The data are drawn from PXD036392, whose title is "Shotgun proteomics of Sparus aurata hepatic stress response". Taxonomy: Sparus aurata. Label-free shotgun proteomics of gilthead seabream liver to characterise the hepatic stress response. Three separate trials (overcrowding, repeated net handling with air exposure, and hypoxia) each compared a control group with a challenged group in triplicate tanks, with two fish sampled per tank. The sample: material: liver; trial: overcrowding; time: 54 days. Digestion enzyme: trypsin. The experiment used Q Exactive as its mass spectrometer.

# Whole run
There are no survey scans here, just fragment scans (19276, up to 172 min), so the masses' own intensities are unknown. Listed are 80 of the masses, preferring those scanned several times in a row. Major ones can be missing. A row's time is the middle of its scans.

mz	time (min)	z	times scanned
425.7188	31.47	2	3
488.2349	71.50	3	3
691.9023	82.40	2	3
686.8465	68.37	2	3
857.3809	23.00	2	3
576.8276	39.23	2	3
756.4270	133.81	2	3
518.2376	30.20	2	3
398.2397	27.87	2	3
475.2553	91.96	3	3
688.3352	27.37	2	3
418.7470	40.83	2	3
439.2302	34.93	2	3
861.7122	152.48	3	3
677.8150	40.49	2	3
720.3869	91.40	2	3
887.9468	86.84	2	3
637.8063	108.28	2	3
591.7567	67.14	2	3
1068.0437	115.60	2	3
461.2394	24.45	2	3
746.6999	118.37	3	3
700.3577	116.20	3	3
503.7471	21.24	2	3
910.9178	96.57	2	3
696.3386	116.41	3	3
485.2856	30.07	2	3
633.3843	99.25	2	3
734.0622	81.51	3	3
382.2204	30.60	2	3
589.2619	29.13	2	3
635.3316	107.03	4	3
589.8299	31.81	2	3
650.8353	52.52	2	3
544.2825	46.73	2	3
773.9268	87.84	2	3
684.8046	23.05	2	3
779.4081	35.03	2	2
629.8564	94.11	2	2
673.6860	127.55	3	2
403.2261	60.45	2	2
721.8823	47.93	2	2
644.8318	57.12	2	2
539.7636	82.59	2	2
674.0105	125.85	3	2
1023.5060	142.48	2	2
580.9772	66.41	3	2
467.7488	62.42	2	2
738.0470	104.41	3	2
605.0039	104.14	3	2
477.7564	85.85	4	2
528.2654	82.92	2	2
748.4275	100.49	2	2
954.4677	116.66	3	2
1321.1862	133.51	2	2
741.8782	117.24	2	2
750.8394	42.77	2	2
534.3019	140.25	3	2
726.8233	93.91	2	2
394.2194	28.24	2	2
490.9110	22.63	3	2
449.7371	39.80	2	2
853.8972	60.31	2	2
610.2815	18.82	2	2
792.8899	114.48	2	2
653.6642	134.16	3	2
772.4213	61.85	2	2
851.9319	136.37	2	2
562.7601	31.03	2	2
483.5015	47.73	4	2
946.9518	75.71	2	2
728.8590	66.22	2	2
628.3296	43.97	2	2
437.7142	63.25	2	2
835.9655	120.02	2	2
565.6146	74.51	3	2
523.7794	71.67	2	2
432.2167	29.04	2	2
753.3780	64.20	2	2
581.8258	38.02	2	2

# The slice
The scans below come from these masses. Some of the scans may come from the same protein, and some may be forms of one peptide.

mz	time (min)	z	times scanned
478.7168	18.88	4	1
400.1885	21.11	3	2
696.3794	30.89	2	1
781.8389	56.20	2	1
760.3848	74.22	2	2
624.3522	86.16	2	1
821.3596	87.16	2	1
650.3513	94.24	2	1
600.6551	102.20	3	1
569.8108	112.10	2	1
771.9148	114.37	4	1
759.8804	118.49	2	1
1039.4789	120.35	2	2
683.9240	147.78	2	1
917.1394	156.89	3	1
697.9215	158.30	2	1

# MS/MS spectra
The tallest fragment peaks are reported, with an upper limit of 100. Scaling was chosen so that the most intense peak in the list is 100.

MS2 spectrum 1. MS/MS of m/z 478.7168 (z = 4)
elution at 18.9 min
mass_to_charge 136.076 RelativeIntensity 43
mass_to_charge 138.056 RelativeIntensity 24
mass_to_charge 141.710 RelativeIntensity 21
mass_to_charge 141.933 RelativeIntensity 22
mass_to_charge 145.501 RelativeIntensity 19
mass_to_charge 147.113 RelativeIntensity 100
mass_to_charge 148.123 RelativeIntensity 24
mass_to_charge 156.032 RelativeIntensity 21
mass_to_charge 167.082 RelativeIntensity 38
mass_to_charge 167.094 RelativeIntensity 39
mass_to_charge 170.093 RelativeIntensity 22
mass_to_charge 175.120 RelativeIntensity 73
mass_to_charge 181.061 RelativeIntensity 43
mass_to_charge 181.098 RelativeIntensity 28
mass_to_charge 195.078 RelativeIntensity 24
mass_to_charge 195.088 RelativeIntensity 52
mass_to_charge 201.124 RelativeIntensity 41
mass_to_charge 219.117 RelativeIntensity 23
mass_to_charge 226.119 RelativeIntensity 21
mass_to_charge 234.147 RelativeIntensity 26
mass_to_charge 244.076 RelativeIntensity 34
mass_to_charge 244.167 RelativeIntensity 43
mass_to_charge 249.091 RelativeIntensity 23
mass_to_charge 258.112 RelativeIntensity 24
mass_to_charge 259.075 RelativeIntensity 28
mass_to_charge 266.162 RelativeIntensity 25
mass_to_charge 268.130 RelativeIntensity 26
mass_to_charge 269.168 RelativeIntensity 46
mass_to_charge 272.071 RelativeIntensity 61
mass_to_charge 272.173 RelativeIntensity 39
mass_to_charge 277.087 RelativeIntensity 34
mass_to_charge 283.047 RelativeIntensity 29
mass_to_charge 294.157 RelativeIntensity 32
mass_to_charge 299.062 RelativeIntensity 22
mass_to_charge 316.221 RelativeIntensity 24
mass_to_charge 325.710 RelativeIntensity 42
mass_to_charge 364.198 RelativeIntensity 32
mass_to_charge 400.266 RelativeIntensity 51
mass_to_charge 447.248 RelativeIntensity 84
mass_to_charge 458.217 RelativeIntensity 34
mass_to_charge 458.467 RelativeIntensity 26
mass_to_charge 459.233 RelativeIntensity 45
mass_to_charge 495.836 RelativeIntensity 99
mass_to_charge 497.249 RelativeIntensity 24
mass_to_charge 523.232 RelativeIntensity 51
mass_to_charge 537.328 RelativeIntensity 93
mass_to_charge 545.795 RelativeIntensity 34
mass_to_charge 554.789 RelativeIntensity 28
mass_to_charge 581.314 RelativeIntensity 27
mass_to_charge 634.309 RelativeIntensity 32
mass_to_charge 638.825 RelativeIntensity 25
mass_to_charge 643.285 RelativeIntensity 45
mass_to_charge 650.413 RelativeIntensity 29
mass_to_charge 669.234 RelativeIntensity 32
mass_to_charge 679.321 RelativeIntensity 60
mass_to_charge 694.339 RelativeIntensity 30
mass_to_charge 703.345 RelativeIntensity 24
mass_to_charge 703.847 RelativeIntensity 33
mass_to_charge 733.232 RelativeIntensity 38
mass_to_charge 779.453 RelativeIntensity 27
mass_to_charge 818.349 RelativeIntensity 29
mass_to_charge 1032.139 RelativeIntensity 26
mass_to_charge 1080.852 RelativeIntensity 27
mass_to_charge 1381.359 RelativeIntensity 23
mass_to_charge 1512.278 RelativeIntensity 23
Putative peptide: QC[Carbamidomethyl]AM[Oxidation]EDAHSSELHRPK (0.99)
What each peak is:
- 147.113: y1
- 244.167: y2
- 269.168: y4^2
- 272.071: b2-NH3
- 325.710: y5^2
- 364.198: y9^3
- 400.266: y3
- 537.328: y4
- 545.795: y9^2
- 581.314: y10^2
- 638.825: y11^2
- 650.413: y5
- 694.339: y12-H2O^2
- 703.345: y12^2
- 703.847: y12^2 13C
- 733.232: b6-H2O
- 779.453: y6

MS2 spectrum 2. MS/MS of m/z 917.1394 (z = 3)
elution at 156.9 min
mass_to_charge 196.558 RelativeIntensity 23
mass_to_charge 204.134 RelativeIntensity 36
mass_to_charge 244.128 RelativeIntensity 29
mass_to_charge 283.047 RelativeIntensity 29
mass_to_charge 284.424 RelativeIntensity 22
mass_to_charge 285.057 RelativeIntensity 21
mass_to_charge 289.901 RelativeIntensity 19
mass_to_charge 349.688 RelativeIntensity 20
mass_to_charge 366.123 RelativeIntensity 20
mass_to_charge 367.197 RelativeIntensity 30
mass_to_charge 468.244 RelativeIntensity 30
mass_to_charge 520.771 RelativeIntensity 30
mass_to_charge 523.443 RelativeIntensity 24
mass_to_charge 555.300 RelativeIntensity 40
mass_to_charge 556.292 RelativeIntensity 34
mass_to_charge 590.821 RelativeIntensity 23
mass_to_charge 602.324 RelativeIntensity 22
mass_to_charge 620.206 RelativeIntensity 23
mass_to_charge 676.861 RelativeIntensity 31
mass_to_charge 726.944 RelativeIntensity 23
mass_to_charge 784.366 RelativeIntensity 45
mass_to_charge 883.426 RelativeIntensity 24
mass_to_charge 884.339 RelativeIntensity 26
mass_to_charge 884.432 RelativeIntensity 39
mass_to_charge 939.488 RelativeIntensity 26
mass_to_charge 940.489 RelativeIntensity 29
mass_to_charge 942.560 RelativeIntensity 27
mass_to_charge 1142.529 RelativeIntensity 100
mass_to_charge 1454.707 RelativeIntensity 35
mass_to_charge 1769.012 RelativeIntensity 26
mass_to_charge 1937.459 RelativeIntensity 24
Putative peptide: TAAPGGGSVSAAIAALGAALGAMVGQMTYGK (0.90)
What each peak is:
- 204.134: y2
- 244.128: b3
- 367.197: y3
- 468.244: y4
- 784.366: y7
- 883.426: y8
- 1142.529: y11
- 1454.707: y15

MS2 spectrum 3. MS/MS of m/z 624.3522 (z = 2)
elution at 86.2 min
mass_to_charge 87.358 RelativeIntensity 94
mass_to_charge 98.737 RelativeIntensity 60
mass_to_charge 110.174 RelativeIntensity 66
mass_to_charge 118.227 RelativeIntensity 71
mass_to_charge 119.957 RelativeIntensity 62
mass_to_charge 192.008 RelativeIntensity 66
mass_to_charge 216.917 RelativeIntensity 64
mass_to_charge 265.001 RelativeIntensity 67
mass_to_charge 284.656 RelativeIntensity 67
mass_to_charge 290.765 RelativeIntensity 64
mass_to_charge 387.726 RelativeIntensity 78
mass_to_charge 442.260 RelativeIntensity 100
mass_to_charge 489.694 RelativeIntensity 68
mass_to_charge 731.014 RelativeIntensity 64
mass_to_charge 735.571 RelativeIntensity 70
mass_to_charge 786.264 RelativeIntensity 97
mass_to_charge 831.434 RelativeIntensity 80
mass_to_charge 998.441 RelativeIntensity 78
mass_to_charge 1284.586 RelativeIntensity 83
Putative peptide: unidentified

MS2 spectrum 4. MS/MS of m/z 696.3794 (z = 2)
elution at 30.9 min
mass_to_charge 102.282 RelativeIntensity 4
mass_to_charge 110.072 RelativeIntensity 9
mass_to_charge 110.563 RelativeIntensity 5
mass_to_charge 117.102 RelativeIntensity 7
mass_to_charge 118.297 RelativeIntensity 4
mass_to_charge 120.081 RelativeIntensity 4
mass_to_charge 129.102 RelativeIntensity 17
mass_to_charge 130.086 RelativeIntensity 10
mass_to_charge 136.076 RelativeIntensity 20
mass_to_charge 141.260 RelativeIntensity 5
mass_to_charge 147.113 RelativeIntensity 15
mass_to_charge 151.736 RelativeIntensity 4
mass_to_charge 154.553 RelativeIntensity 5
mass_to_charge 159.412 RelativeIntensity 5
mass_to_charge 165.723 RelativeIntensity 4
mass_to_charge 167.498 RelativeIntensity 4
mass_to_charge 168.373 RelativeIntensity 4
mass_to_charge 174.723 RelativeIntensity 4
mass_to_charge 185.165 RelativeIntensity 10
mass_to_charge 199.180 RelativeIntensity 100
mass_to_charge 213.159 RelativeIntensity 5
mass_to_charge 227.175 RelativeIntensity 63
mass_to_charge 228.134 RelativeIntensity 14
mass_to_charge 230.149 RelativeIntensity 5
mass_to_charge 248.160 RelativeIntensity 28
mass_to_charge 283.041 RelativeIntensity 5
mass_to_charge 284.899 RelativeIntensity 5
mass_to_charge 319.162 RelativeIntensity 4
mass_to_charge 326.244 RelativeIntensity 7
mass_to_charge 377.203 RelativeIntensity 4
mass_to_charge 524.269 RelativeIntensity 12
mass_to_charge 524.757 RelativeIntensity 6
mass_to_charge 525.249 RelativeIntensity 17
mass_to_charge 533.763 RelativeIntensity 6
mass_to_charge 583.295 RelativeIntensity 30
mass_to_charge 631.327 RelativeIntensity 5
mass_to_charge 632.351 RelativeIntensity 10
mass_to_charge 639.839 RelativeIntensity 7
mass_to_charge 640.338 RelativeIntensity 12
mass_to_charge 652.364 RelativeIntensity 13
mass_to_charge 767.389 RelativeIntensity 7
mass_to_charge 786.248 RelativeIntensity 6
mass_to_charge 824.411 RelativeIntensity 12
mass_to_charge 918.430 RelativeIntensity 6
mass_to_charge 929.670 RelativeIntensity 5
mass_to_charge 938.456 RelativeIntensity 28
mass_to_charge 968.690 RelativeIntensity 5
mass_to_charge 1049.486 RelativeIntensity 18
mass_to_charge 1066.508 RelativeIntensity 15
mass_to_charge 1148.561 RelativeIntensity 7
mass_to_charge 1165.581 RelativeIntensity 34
Putative peptide: IIVQNGDKFETK (0.99)
What each peak is:
- 120.081: immonium F
- 129.102: y1-H2O
- 130.086: y1-NH3
- 147.113: y1
- 185.165: internal-IV-CO
- 199.180: a2
- 213.159: internal-IV
- 227.175: b2
- 228.134: internal-VQ
- 230.149: y2-H2O
- 248.160: y2
- 326.244: b3
- 377.203: y3
- 524.269: y4
- 524.757: y9-H2O^2
- 525.249: y9-NH3^2
- 533.763: y9^2
- 583.295: y10^2
- 631.327: y11-NH3^2
- 639.839: y11^2
- 652.364: y5
- 767.389: y6
- 824.411: y7
- 938.456: y8
- 1049.486: y9-NH3
- 1066.508: y9
- 1148.561: y10-NH3
- 1165.581: y10

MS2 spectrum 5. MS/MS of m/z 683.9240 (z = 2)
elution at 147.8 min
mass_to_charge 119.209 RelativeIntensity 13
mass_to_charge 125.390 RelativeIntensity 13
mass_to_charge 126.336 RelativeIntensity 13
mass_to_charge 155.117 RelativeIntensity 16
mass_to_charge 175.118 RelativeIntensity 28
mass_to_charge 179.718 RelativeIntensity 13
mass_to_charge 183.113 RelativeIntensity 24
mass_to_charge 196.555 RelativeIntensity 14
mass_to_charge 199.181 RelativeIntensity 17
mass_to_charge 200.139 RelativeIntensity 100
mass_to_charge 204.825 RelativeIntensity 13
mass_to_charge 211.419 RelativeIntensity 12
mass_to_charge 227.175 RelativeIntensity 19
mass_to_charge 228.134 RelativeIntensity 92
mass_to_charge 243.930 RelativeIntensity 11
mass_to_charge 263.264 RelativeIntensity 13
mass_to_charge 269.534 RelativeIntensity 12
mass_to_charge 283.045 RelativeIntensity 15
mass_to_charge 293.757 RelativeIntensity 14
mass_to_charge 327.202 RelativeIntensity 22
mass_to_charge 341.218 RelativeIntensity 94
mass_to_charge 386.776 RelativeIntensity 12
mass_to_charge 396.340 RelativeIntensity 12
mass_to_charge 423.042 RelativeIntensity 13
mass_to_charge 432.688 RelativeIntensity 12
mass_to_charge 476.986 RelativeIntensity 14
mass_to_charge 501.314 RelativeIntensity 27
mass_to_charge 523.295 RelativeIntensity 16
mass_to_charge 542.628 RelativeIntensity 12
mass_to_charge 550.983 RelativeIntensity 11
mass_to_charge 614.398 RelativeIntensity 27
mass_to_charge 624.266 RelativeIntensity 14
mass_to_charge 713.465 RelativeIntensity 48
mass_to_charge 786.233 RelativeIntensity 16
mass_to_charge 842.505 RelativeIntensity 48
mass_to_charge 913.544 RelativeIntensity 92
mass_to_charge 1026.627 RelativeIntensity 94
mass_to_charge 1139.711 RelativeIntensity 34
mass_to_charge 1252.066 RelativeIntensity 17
Putative peptide: NLLLAEVLNVIR (0.99)
What each peak is:
- 175.118: y1
- 199.181: internal-LL-CO
- 200.139: a2
- 227.175: internal-LL
- 228.134: b2
- 327.202: internal-VLN
- 341.218: b3
- 501.314: y4
- 614.398: y5
- 713.465: y6
- 842.505: y7
- 913.544: y8
- 1026.627: y9
- 1139.711: y10

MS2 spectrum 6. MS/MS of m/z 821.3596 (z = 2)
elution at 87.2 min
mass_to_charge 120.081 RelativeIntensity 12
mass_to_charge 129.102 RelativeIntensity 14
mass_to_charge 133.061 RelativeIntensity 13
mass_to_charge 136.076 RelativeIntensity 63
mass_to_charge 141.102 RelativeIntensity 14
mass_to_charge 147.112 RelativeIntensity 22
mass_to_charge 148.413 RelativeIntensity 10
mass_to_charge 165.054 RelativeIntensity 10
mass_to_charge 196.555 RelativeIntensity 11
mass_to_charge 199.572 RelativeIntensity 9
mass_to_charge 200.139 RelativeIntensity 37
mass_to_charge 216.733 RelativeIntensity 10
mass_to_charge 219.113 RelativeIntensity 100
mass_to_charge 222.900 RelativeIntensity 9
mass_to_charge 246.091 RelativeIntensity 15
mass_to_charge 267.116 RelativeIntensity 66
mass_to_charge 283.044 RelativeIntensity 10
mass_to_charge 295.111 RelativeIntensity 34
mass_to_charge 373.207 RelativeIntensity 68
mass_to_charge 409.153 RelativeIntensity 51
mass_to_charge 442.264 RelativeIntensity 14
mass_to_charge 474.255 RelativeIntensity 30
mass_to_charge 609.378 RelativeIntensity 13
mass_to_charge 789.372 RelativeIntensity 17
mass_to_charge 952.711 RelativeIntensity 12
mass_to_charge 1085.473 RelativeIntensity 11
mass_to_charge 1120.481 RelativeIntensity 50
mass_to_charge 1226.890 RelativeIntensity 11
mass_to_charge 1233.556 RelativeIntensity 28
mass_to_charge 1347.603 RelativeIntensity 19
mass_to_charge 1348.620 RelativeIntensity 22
Putative peptide: YMNISDEWETPEK (0.99)
What each peak is:
- 129.102: y1-H2O
- 136.076: immonium Y
- 147.112: y1
- 246.091: internal-MN
- 267.116: a2
- 295.111: b2
- 373.207: y3
- 409.153: b3
- 474.255: y4
- 789.372: y6
- 1120.481: y9
- 1233.556: y10
- 1347.603: y11

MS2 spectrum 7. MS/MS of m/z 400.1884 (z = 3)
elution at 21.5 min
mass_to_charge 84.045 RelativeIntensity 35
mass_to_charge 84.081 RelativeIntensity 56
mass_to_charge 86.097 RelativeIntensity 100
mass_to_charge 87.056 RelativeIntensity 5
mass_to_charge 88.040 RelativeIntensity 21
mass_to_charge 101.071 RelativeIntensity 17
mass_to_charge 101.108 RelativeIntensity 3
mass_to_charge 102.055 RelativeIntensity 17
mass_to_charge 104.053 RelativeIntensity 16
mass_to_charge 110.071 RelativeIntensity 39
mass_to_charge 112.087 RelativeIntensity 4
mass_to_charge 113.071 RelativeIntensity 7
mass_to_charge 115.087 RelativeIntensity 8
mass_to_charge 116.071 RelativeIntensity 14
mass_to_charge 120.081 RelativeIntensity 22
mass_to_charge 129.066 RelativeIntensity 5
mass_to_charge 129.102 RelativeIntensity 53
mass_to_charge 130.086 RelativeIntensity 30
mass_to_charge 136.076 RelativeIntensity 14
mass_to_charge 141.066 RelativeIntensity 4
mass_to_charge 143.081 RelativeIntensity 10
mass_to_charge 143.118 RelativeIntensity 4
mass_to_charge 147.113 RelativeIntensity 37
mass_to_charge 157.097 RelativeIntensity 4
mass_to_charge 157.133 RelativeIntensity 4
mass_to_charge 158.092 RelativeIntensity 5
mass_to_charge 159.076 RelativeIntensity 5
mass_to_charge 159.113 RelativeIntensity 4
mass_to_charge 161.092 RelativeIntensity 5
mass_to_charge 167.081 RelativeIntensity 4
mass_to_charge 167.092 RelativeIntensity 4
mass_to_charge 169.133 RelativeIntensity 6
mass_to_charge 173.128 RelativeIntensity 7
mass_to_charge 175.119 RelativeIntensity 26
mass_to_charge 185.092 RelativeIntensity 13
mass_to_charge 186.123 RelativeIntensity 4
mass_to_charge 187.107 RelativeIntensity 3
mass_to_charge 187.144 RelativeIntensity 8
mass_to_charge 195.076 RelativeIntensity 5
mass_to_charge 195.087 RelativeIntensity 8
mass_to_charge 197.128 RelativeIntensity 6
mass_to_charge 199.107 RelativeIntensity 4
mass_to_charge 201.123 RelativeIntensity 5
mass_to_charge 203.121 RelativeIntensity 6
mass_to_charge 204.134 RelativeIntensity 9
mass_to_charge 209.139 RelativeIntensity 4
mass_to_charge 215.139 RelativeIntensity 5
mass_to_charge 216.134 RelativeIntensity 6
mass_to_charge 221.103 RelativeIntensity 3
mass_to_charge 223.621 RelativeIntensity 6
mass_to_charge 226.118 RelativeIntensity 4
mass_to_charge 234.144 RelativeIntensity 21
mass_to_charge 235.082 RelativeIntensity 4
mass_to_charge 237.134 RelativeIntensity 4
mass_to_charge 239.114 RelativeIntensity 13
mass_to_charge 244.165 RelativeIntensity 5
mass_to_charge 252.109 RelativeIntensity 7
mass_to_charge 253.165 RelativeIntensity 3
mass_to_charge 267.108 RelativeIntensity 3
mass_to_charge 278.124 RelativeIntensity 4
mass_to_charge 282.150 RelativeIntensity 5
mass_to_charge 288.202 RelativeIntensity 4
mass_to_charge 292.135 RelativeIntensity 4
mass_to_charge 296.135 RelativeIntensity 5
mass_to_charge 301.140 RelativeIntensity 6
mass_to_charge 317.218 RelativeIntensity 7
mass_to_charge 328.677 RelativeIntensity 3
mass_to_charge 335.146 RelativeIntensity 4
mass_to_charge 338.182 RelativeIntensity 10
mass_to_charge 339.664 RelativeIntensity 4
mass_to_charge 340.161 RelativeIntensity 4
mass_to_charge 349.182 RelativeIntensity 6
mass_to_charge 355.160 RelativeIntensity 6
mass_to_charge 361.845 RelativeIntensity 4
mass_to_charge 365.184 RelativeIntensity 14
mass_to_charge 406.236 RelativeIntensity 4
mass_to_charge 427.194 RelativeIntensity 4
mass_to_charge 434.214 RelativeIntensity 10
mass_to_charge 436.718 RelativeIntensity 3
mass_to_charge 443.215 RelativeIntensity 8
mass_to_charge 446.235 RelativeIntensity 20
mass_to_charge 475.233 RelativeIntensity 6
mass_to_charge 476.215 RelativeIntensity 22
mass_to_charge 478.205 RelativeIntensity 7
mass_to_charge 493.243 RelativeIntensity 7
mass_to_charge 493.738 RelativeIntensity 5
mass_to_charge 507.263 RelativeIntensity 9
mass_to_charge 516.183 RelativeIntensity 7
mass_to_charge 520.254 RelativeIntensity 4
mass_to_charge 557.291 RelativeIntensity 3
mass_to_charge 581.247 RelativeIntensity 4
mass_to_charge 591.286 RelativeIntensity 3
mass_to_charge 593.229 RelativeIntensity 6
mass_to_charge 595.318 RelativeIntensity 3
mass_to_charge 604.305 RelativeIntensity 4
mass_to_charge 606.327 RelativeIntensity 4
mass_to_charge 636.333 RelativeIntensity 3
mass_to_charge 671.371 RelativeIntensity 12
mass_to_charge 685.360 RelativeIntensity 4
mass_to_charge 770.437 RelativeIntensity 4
Putative peptide: DPNHEIQMSK (0.99)
What each peak is:
- 84.045: immonium E-H2O
- 84.081: immonium K-NH3
- 86.097: immonium L/I
- 87.056: immonium N
- 88.040: a1
- 101.071: immonium Q
- 101.108: immonium K
- 102.055: immonium E
- 104.053: immonium M
- 110.071: immonium H
- 129.102: y1-H2O
- 130.086: y1-NH3
- 147.113: y1
- 185.092: a2
- 195.076: b2-H2O
- 216.134: y2-H2O
- 234.144: y2
- 361.845: y9^3
- 365.184: y3
- 436.718: y7^2
- 475.233: y4-H2O
- 476.215: y4-NH3
- 478.205: internal-PNHE
- 493.243: y4
- 493.738: y8^2
- 591.286: internal-PNHEI
- 593.229: b5
- 606.327: y5
Probable co-eluting peptide: STTHVPQELGK (3+), giving y2 204.134, y3 317.218, b4 427.194, y6 671.371, y7 770.437

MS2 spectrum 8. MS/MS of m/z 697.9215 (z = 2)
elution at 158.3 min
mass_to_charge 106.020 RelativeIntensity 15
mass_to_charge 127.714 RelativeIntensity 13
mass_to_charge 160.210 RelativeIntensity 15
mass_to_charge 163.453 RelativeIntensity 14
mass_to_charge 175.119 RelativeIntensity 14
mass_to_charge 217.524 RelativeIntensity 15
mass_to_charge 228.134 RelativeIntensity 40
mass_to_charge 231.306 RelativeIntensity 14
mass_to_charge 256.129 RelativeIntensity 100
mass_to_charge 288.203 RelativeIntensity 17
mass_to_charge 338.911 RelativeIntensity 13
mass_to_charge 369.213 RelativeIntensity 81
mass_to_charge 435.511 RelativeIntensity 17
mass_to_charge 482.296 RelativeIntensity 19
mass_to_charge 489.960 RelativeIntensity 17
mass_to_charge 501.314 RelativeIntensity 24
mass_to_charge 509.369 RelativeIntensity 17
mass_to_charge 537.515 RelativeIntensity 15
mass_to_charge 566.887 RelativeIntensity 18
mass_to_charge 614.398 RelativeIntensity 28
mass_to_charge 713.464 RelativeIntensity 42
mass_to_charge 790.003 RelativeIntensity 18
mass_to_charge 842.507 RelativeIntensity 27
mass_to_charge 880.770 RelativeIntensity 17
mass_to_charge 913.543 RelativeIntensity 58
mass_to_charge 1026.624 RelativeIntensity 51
Compared with scan 5, this peptide measures about 28.00 Da heavier. Shared peaks include that scan's y1, y4, y5, y6, y7, y8 and y9. Shifted by that mass: scan 5's b2 to 256.129, b3 to 369.213.
Putative peptide: [Formyl]-NLLLAEVLNVIR (0.85)
What each peak is:
- 175.119: y1
- 228.134: a2
- 256.129: b2
- 288.203: y2
- 369.213: b3
- 482.296: b4
- 501.314: y4
- 614.398: y5
- 713.464: y6
- 842.507: y7
- 913.543: y8
- 1026.624: y9

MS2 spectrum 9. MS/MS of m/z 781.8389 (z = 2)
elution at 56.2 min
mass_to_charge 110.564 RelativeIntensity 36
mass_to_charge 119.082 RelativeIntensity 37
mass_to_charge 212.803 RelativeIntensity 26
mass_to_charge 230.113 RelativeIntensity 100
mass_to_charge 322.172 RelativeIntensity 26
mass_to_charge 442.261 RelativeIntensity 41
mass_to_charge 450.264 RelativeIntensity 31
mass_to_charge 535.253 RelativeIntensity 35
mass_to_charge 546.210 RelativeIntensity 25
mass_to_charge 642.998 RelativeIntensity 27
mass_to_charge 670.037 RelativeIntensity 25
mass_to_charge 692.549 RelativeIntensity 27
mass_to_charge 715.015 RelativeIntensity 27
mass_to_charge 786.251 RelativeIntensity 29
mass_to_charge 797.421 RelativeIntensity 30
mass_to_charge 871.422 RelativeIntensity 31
Putative peptide: TQLEYDYDGPSM[Oxidation]K (0.60)
What each peak is:
- 230.113: b2
- 535.253: y5

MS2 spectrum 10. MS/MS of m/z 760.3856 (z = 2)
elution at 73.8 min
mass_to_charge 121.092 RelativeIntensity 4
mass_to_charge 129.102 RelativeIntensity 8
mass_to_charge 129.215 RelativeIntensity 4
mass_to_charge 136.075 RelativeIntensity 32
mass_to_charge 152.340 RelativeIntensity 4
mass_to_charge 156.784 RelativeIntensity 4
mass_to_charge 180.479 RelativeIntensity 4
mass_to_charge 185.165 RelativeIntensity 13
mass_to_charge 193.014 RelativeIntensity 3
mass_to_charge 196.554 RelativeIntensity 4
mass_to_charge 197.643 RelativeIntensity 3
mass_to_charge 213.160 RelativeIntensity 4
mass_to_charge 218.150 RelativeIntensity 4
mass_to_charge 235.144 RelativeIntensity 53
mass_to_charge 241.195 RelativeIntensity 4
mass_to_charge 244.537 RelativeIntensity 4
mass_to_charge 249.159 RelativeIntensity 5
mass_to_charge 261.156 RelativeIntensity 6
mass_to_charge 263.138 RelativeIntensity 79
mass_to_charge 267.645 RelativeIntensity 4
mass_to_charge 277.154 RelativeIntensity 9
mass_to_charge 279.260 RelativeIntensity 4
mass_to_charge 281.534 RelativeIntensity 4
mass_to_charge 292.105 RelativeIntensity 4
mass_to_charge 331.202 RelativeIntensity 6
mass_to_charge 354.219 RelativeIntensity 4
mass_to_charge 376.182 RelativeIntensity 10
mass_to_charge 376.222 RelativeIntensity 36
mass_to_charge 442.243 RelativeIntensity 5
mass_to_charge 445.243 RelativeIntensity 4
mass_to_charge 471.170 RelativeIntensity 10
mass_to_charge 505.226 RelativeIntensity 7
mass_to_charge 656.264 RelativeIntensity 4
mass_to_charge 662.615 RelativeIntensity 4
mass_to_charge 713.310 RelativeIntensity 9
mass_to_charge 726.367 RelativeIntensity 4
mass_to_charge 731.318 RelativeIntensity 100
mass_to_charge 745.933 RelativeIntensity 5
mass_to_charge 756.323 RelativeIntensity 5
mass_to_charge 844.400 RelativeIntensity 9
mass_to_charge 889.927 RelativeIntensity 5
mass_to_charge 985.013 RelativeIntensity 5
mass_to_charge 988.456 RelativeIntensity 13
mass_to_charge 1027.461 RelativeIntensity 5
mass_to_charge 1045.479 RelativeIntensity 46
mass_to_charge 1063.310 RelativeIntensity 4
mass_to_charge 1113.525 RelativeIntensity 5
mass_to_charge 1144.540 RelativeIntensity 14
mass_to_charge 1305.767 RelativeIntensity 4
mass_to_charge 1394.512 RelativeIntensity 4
Putative peptide: VYLVGGSIPEEDGGK (0.99)
What each peak is:
- 129.102: y1-H2O
- 136.075: immonium Y
- 185.165: internal-LV-CO
- 213.160: internal-LV
- 235.144: a2
- 249.159: internal-YL-CO
- 261.156: y3
- 263.138: b2
- 277.154: internal-YL
- 376.182: y4
- 376.222: b3
- 471.170: internal-PEED
- 505.226: y5
- 713.310: y7-H2O
- 731.318: y7
- 844.400: y8
- 988.456: y10
- 1027.461: y11-H2O
- 1045.479: y11
- 1144.540: y12

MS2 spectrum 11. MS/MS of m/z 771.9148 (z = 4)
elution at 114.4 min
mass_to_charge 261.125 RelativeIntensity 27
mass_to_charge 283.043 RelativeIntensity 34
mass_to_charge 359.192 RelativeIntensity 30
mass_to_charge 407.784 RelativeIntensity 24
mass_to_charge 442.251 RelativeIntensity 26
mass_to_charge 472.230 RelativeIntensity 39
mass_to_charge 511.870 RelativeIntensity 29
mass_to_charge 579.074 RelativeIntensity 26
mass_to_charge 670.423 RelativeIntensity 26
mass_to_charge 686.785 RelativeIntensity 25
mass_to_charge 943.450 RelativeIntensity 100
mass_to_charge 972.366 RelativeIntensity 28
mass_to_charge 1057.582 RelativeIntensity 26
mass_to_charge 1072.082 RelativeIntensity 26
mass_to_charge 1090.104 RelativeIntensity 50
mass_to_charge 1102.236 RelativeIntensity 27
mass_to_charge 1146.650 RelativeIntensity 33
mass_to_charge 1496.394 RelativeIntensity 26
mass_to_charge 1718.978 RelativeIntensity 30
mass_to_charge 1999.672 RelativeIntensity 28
Putative peptide: LM[Oxidation]ANPNHLSTLVNRPALGILPPENFPDK (0.60)
What each peak is:
- 261.125: b2
- 359.192: y3
- 472.230: y8^2
- 943.450: y8

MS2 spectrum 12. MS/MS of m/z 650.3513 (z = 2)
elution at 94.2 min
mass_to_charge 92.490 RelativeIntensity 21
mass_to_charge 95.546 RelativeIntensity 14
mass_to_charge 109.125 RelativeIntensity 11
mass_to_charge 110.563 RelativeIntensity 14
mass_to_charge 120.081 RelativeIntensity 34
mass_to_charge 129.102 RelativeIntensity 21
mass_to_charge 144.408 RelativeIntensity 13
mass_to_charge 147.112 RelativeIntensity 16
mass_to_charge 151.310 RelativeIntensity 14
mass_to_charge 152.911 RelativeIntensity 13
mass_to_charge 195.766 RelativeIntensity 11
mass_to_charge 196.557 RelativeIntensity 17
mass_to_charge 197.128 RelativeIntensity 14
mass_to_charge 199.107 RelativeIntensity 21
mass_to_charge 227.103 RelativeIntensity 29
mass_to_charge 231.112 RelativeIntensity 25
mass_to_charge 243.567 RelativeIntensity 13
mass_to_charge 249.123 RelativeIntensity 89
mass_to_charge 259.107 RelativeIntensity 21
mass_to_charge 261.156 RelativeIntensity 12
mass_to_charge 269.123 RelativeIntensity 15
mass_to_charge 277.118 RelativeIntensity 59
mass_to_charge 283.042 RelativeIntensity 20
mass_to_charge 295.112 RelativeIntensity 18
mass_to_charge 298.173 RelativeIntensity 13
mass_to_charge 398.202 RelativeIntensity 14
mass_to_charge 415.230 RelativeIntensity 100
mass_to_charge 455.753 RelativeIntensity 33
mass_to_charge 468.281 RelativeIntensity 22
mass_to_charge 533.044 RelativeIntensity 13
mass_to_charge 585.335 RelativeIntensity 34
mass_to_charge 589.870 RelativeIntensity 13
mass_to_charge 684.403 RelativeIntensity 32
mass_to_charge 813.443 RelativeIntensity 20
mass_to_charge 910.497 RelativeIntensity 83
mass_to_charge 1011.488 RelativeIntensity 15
Putative peptide: EFIPEVGLPGNK (0.99)
What each peak is:
- 120.081: immonium F
- 129.102: y1-H2O
- 147.112: y1
- 199.107: internal-PE-CO
- 227.103: internal-PE
- 249.123: a2
- 259.107: b2-H2O
- 261.156: y2
- 269.123: internal-PGN
- 277.118: b2
- 398.202: y4-NH3
- 415.230: y4
- 455.753: y9^2
- 585.335: y6
- 684.403: y7
- 813.443: y8
- 910.497: y9

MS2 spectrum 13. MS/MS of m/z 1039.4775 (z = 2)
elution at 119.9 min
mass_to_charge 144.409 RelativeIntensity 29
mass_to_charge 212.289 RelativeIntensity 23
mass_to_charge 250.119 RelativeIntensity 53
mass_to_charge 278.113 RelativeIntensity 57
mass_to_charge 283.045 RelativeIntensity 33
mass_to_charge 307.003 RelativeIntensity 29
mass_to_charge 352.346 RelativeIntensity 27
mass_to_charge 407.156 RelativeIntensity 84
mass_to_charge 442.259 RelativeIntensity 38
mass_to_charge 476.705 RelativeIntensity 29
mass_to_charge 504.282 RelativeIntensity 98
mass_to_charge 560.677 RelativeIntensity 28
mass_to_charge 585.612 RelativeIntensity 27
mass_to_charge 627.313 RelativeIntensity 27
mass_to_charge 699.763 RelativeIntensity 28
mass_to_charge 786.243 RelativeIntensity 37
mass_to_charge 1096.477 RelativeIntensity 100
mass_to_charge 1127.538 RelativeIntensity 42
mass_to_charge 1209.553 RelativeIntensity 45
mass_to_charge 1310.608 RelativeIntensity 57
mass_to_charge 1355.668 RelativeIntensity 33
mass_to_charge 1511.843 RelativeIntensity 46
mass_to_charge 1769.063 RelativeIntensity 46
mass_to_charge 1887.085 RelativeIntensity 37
Putative peptide: NYEVNFTIGEEFEEQTK isolated at M+1 (0.90)
What each peak is:
- 250.119: a2
- 278.113: b2
- 407.156: b3
- 1096.477: y9
- 1209.553: y10
- 1310.608: y11

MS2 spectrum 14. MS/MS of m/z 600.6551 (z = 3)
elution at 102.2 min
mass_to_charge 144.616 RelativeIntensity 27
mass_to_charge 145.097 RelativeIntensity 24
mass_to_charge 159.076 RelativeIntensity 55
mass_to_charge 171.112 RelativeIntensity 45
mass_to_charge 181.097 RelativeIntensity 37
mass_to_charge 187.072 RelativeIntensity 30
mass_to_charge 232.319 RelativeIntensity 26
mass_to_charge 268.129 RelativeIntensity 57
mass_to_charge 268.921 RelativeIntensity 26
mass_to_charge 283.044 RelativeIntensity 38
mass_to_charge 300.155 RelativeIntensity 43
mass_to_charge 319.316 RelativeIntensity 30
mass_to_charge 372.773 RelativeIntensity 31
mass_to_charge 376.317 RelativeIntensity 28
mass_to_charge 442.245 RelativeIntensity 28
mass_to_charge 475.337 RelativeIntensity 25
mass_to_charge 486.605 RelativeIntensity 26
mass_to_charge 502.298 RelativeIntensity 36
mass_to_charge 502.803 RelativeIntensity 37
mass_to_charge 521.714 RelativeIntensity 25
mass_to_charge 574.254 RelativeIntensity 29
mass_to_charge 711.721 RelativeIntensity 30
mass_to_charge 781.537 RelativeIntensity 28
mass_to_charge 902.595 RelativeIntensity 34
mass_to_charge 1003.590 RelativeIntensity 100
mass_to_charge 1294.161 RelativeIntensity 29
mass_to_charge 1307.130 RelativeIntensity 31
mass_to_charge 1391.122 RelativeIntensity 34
Putative peptide: DAIPTSPDPTLEFLRK (0.60)
What each peak is:
- 159.076: a2
- 187.072: b2
- 300.155: b3
- 502.298: y8^2
- 502.803: y8^2 13C
- 1003.590: y8

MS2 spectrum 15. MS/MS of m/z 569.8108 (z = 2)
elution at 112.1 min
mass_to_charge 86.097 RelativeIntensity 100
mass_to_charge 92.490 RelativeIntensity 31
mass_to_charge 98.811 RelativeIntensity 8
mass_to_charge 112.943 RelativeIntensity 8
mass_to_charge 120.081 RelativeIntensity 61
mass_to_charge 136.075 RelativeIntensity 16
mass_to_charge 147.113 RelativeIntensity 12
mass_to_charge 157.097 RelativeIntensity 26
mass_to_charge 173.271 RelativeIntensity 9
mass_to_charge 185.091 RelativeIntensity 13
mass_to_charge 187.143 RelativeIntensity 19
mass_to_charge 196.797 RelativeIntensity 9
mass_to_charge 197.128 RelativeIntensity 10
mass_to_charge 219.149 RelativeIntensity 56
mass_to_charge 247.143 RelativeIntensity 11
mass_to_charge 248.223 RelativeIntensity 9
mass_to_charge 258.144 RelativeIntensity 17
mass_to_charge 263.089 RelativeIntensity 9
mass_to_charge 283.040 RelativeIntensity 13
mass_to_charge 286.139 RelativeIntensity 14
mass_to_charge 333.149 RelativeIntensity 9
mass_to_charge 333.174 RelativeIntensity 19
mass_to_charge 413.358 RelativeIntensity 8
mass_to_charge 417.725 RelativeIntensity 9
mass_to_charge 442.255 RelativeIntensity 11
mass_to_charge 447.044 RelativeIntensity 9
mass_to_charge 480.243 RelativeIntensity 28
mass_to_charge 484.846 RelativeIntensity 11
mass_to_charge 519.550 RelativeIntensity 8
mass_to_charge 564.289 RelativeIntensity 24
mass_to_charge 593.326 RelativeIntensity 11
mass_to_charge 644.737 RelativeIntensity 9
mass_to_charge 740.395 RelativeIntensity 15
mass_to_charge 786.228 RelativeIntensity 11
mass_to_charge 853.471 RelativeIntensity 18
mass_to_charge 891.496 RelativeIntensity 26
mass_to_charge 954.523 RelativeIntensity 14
Putative peptide: SPTLFIFGEK (0.99)
What each peak is:
- 86.097: immonium L/I
- 120.081: immonium F
- 147.113: y1
- 157.097: a2
- 185.091: b2
- 258.144: a3
- 286.139: b3
- 333.174: y3
- 480.243: y4
- 593.326: y5
- 740.395: y6
- 853.471: y7
- 954.523: y8

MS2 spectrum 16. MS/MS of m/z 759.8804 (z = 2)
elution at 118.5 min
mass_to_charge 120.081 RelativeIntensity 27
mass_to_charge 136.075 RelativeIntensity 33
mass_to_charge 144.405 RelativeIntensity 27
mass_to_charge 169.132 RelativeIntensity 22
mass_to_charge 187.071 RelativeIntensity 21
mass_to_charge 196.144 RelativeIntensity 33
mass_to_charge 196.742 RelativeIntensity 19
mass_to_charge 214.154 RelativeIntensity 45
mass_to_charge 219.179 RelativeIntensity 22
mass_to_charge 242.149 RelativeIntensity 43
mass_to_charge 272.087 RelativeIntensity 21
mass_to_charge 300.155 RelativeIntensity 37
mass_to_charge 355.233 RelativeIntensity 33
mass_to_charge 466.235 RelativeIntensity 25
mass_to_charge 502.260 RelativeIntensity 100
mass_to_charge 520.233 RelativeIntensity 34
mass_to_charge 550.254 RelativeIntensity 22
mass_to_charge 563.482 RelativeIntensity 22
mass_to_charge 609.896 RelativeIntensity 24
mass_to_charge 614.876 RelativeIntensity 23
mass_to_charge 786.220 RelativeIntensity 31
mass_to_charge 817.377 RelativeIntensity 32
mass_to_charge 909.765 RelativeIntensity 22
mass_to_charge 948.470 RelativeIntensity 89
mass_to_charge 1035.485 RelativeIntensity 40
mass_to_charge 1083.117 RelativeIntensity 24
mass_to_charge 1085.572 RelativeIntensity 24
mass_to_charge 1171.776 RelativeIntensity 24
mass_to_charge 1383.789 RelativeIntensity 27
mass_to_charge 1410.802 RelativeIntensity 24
Putative peptide: EGIIAFAWEPNGSK (0.90)
What each peak is:
- 120.081: immonium F
- 187.071: b2
- 300.155: b3
- 355.233: internal-GIIA
- 502.260: y5
- 817.377: y7
- 1035.485: y9

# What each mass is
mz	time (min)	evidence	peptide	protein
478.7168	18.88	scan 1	QC[Carbamidomethyl]AM[Oxidation]EDAHSSELHRPK	UBA5
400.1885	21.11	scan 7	DPNHEIQMSK	si:ch211-255i20.3
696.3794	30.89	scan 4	IIVQNGDKFETK	RBP2
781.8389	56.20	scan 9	TQLEYDYDGPSM[Oxidation]K (uncertain)	ABAT, if the peptide is right
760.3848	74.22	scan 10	VYLVGGSIPEEDGGK	NIT2
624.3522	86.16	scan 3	not assigned	-
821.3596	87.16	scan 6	YMNISDEWETPEK	EIF3B
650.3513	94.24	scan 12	EFIPEVGLPGNK	Prothrombin (A0A671UFW5)
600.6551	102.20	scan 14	DAIPTSPDPTLEFLRK (uncertain)	SLC25A21, if the peptide is right
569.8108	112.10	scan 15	SPTLFIFGEK	CMBL
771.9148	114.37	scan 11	LM[Oxidation]ANPNHLSTLVNRPALGILPPENFPDK (uncertain)	ABAT, if the peptide is right
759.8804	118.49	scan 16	EGIIAFAWEPNGSK	EIF3B
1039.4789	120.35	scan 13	NYEVNFTIGEEFEEQTK isolated at M+1	RBP2
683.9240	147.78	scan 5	NLLLAEVLNVIR	ABAT
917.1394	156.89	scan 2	TAAPGGGSVSAAIAALGAALGAMVGQMTYGK	FTCD
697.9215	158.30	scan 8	[Formyl]-NLLLAEVLNVIR	ABAT

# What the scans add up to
- Scans 4 and 13: 2 peptides of Cellular retinoic acid-binding protein 1 (RBP2, A0A185NW17). These scans cover residues 42-53 and 60-76 of its 135 residues.
- Scans 6 and 16: 2 peptides of Eukaryotic translation initiation factor 3 subunit B (EIF3B, A0A671UYD8). These scans cover residues 127-139 and 418-431 of its 668 residues.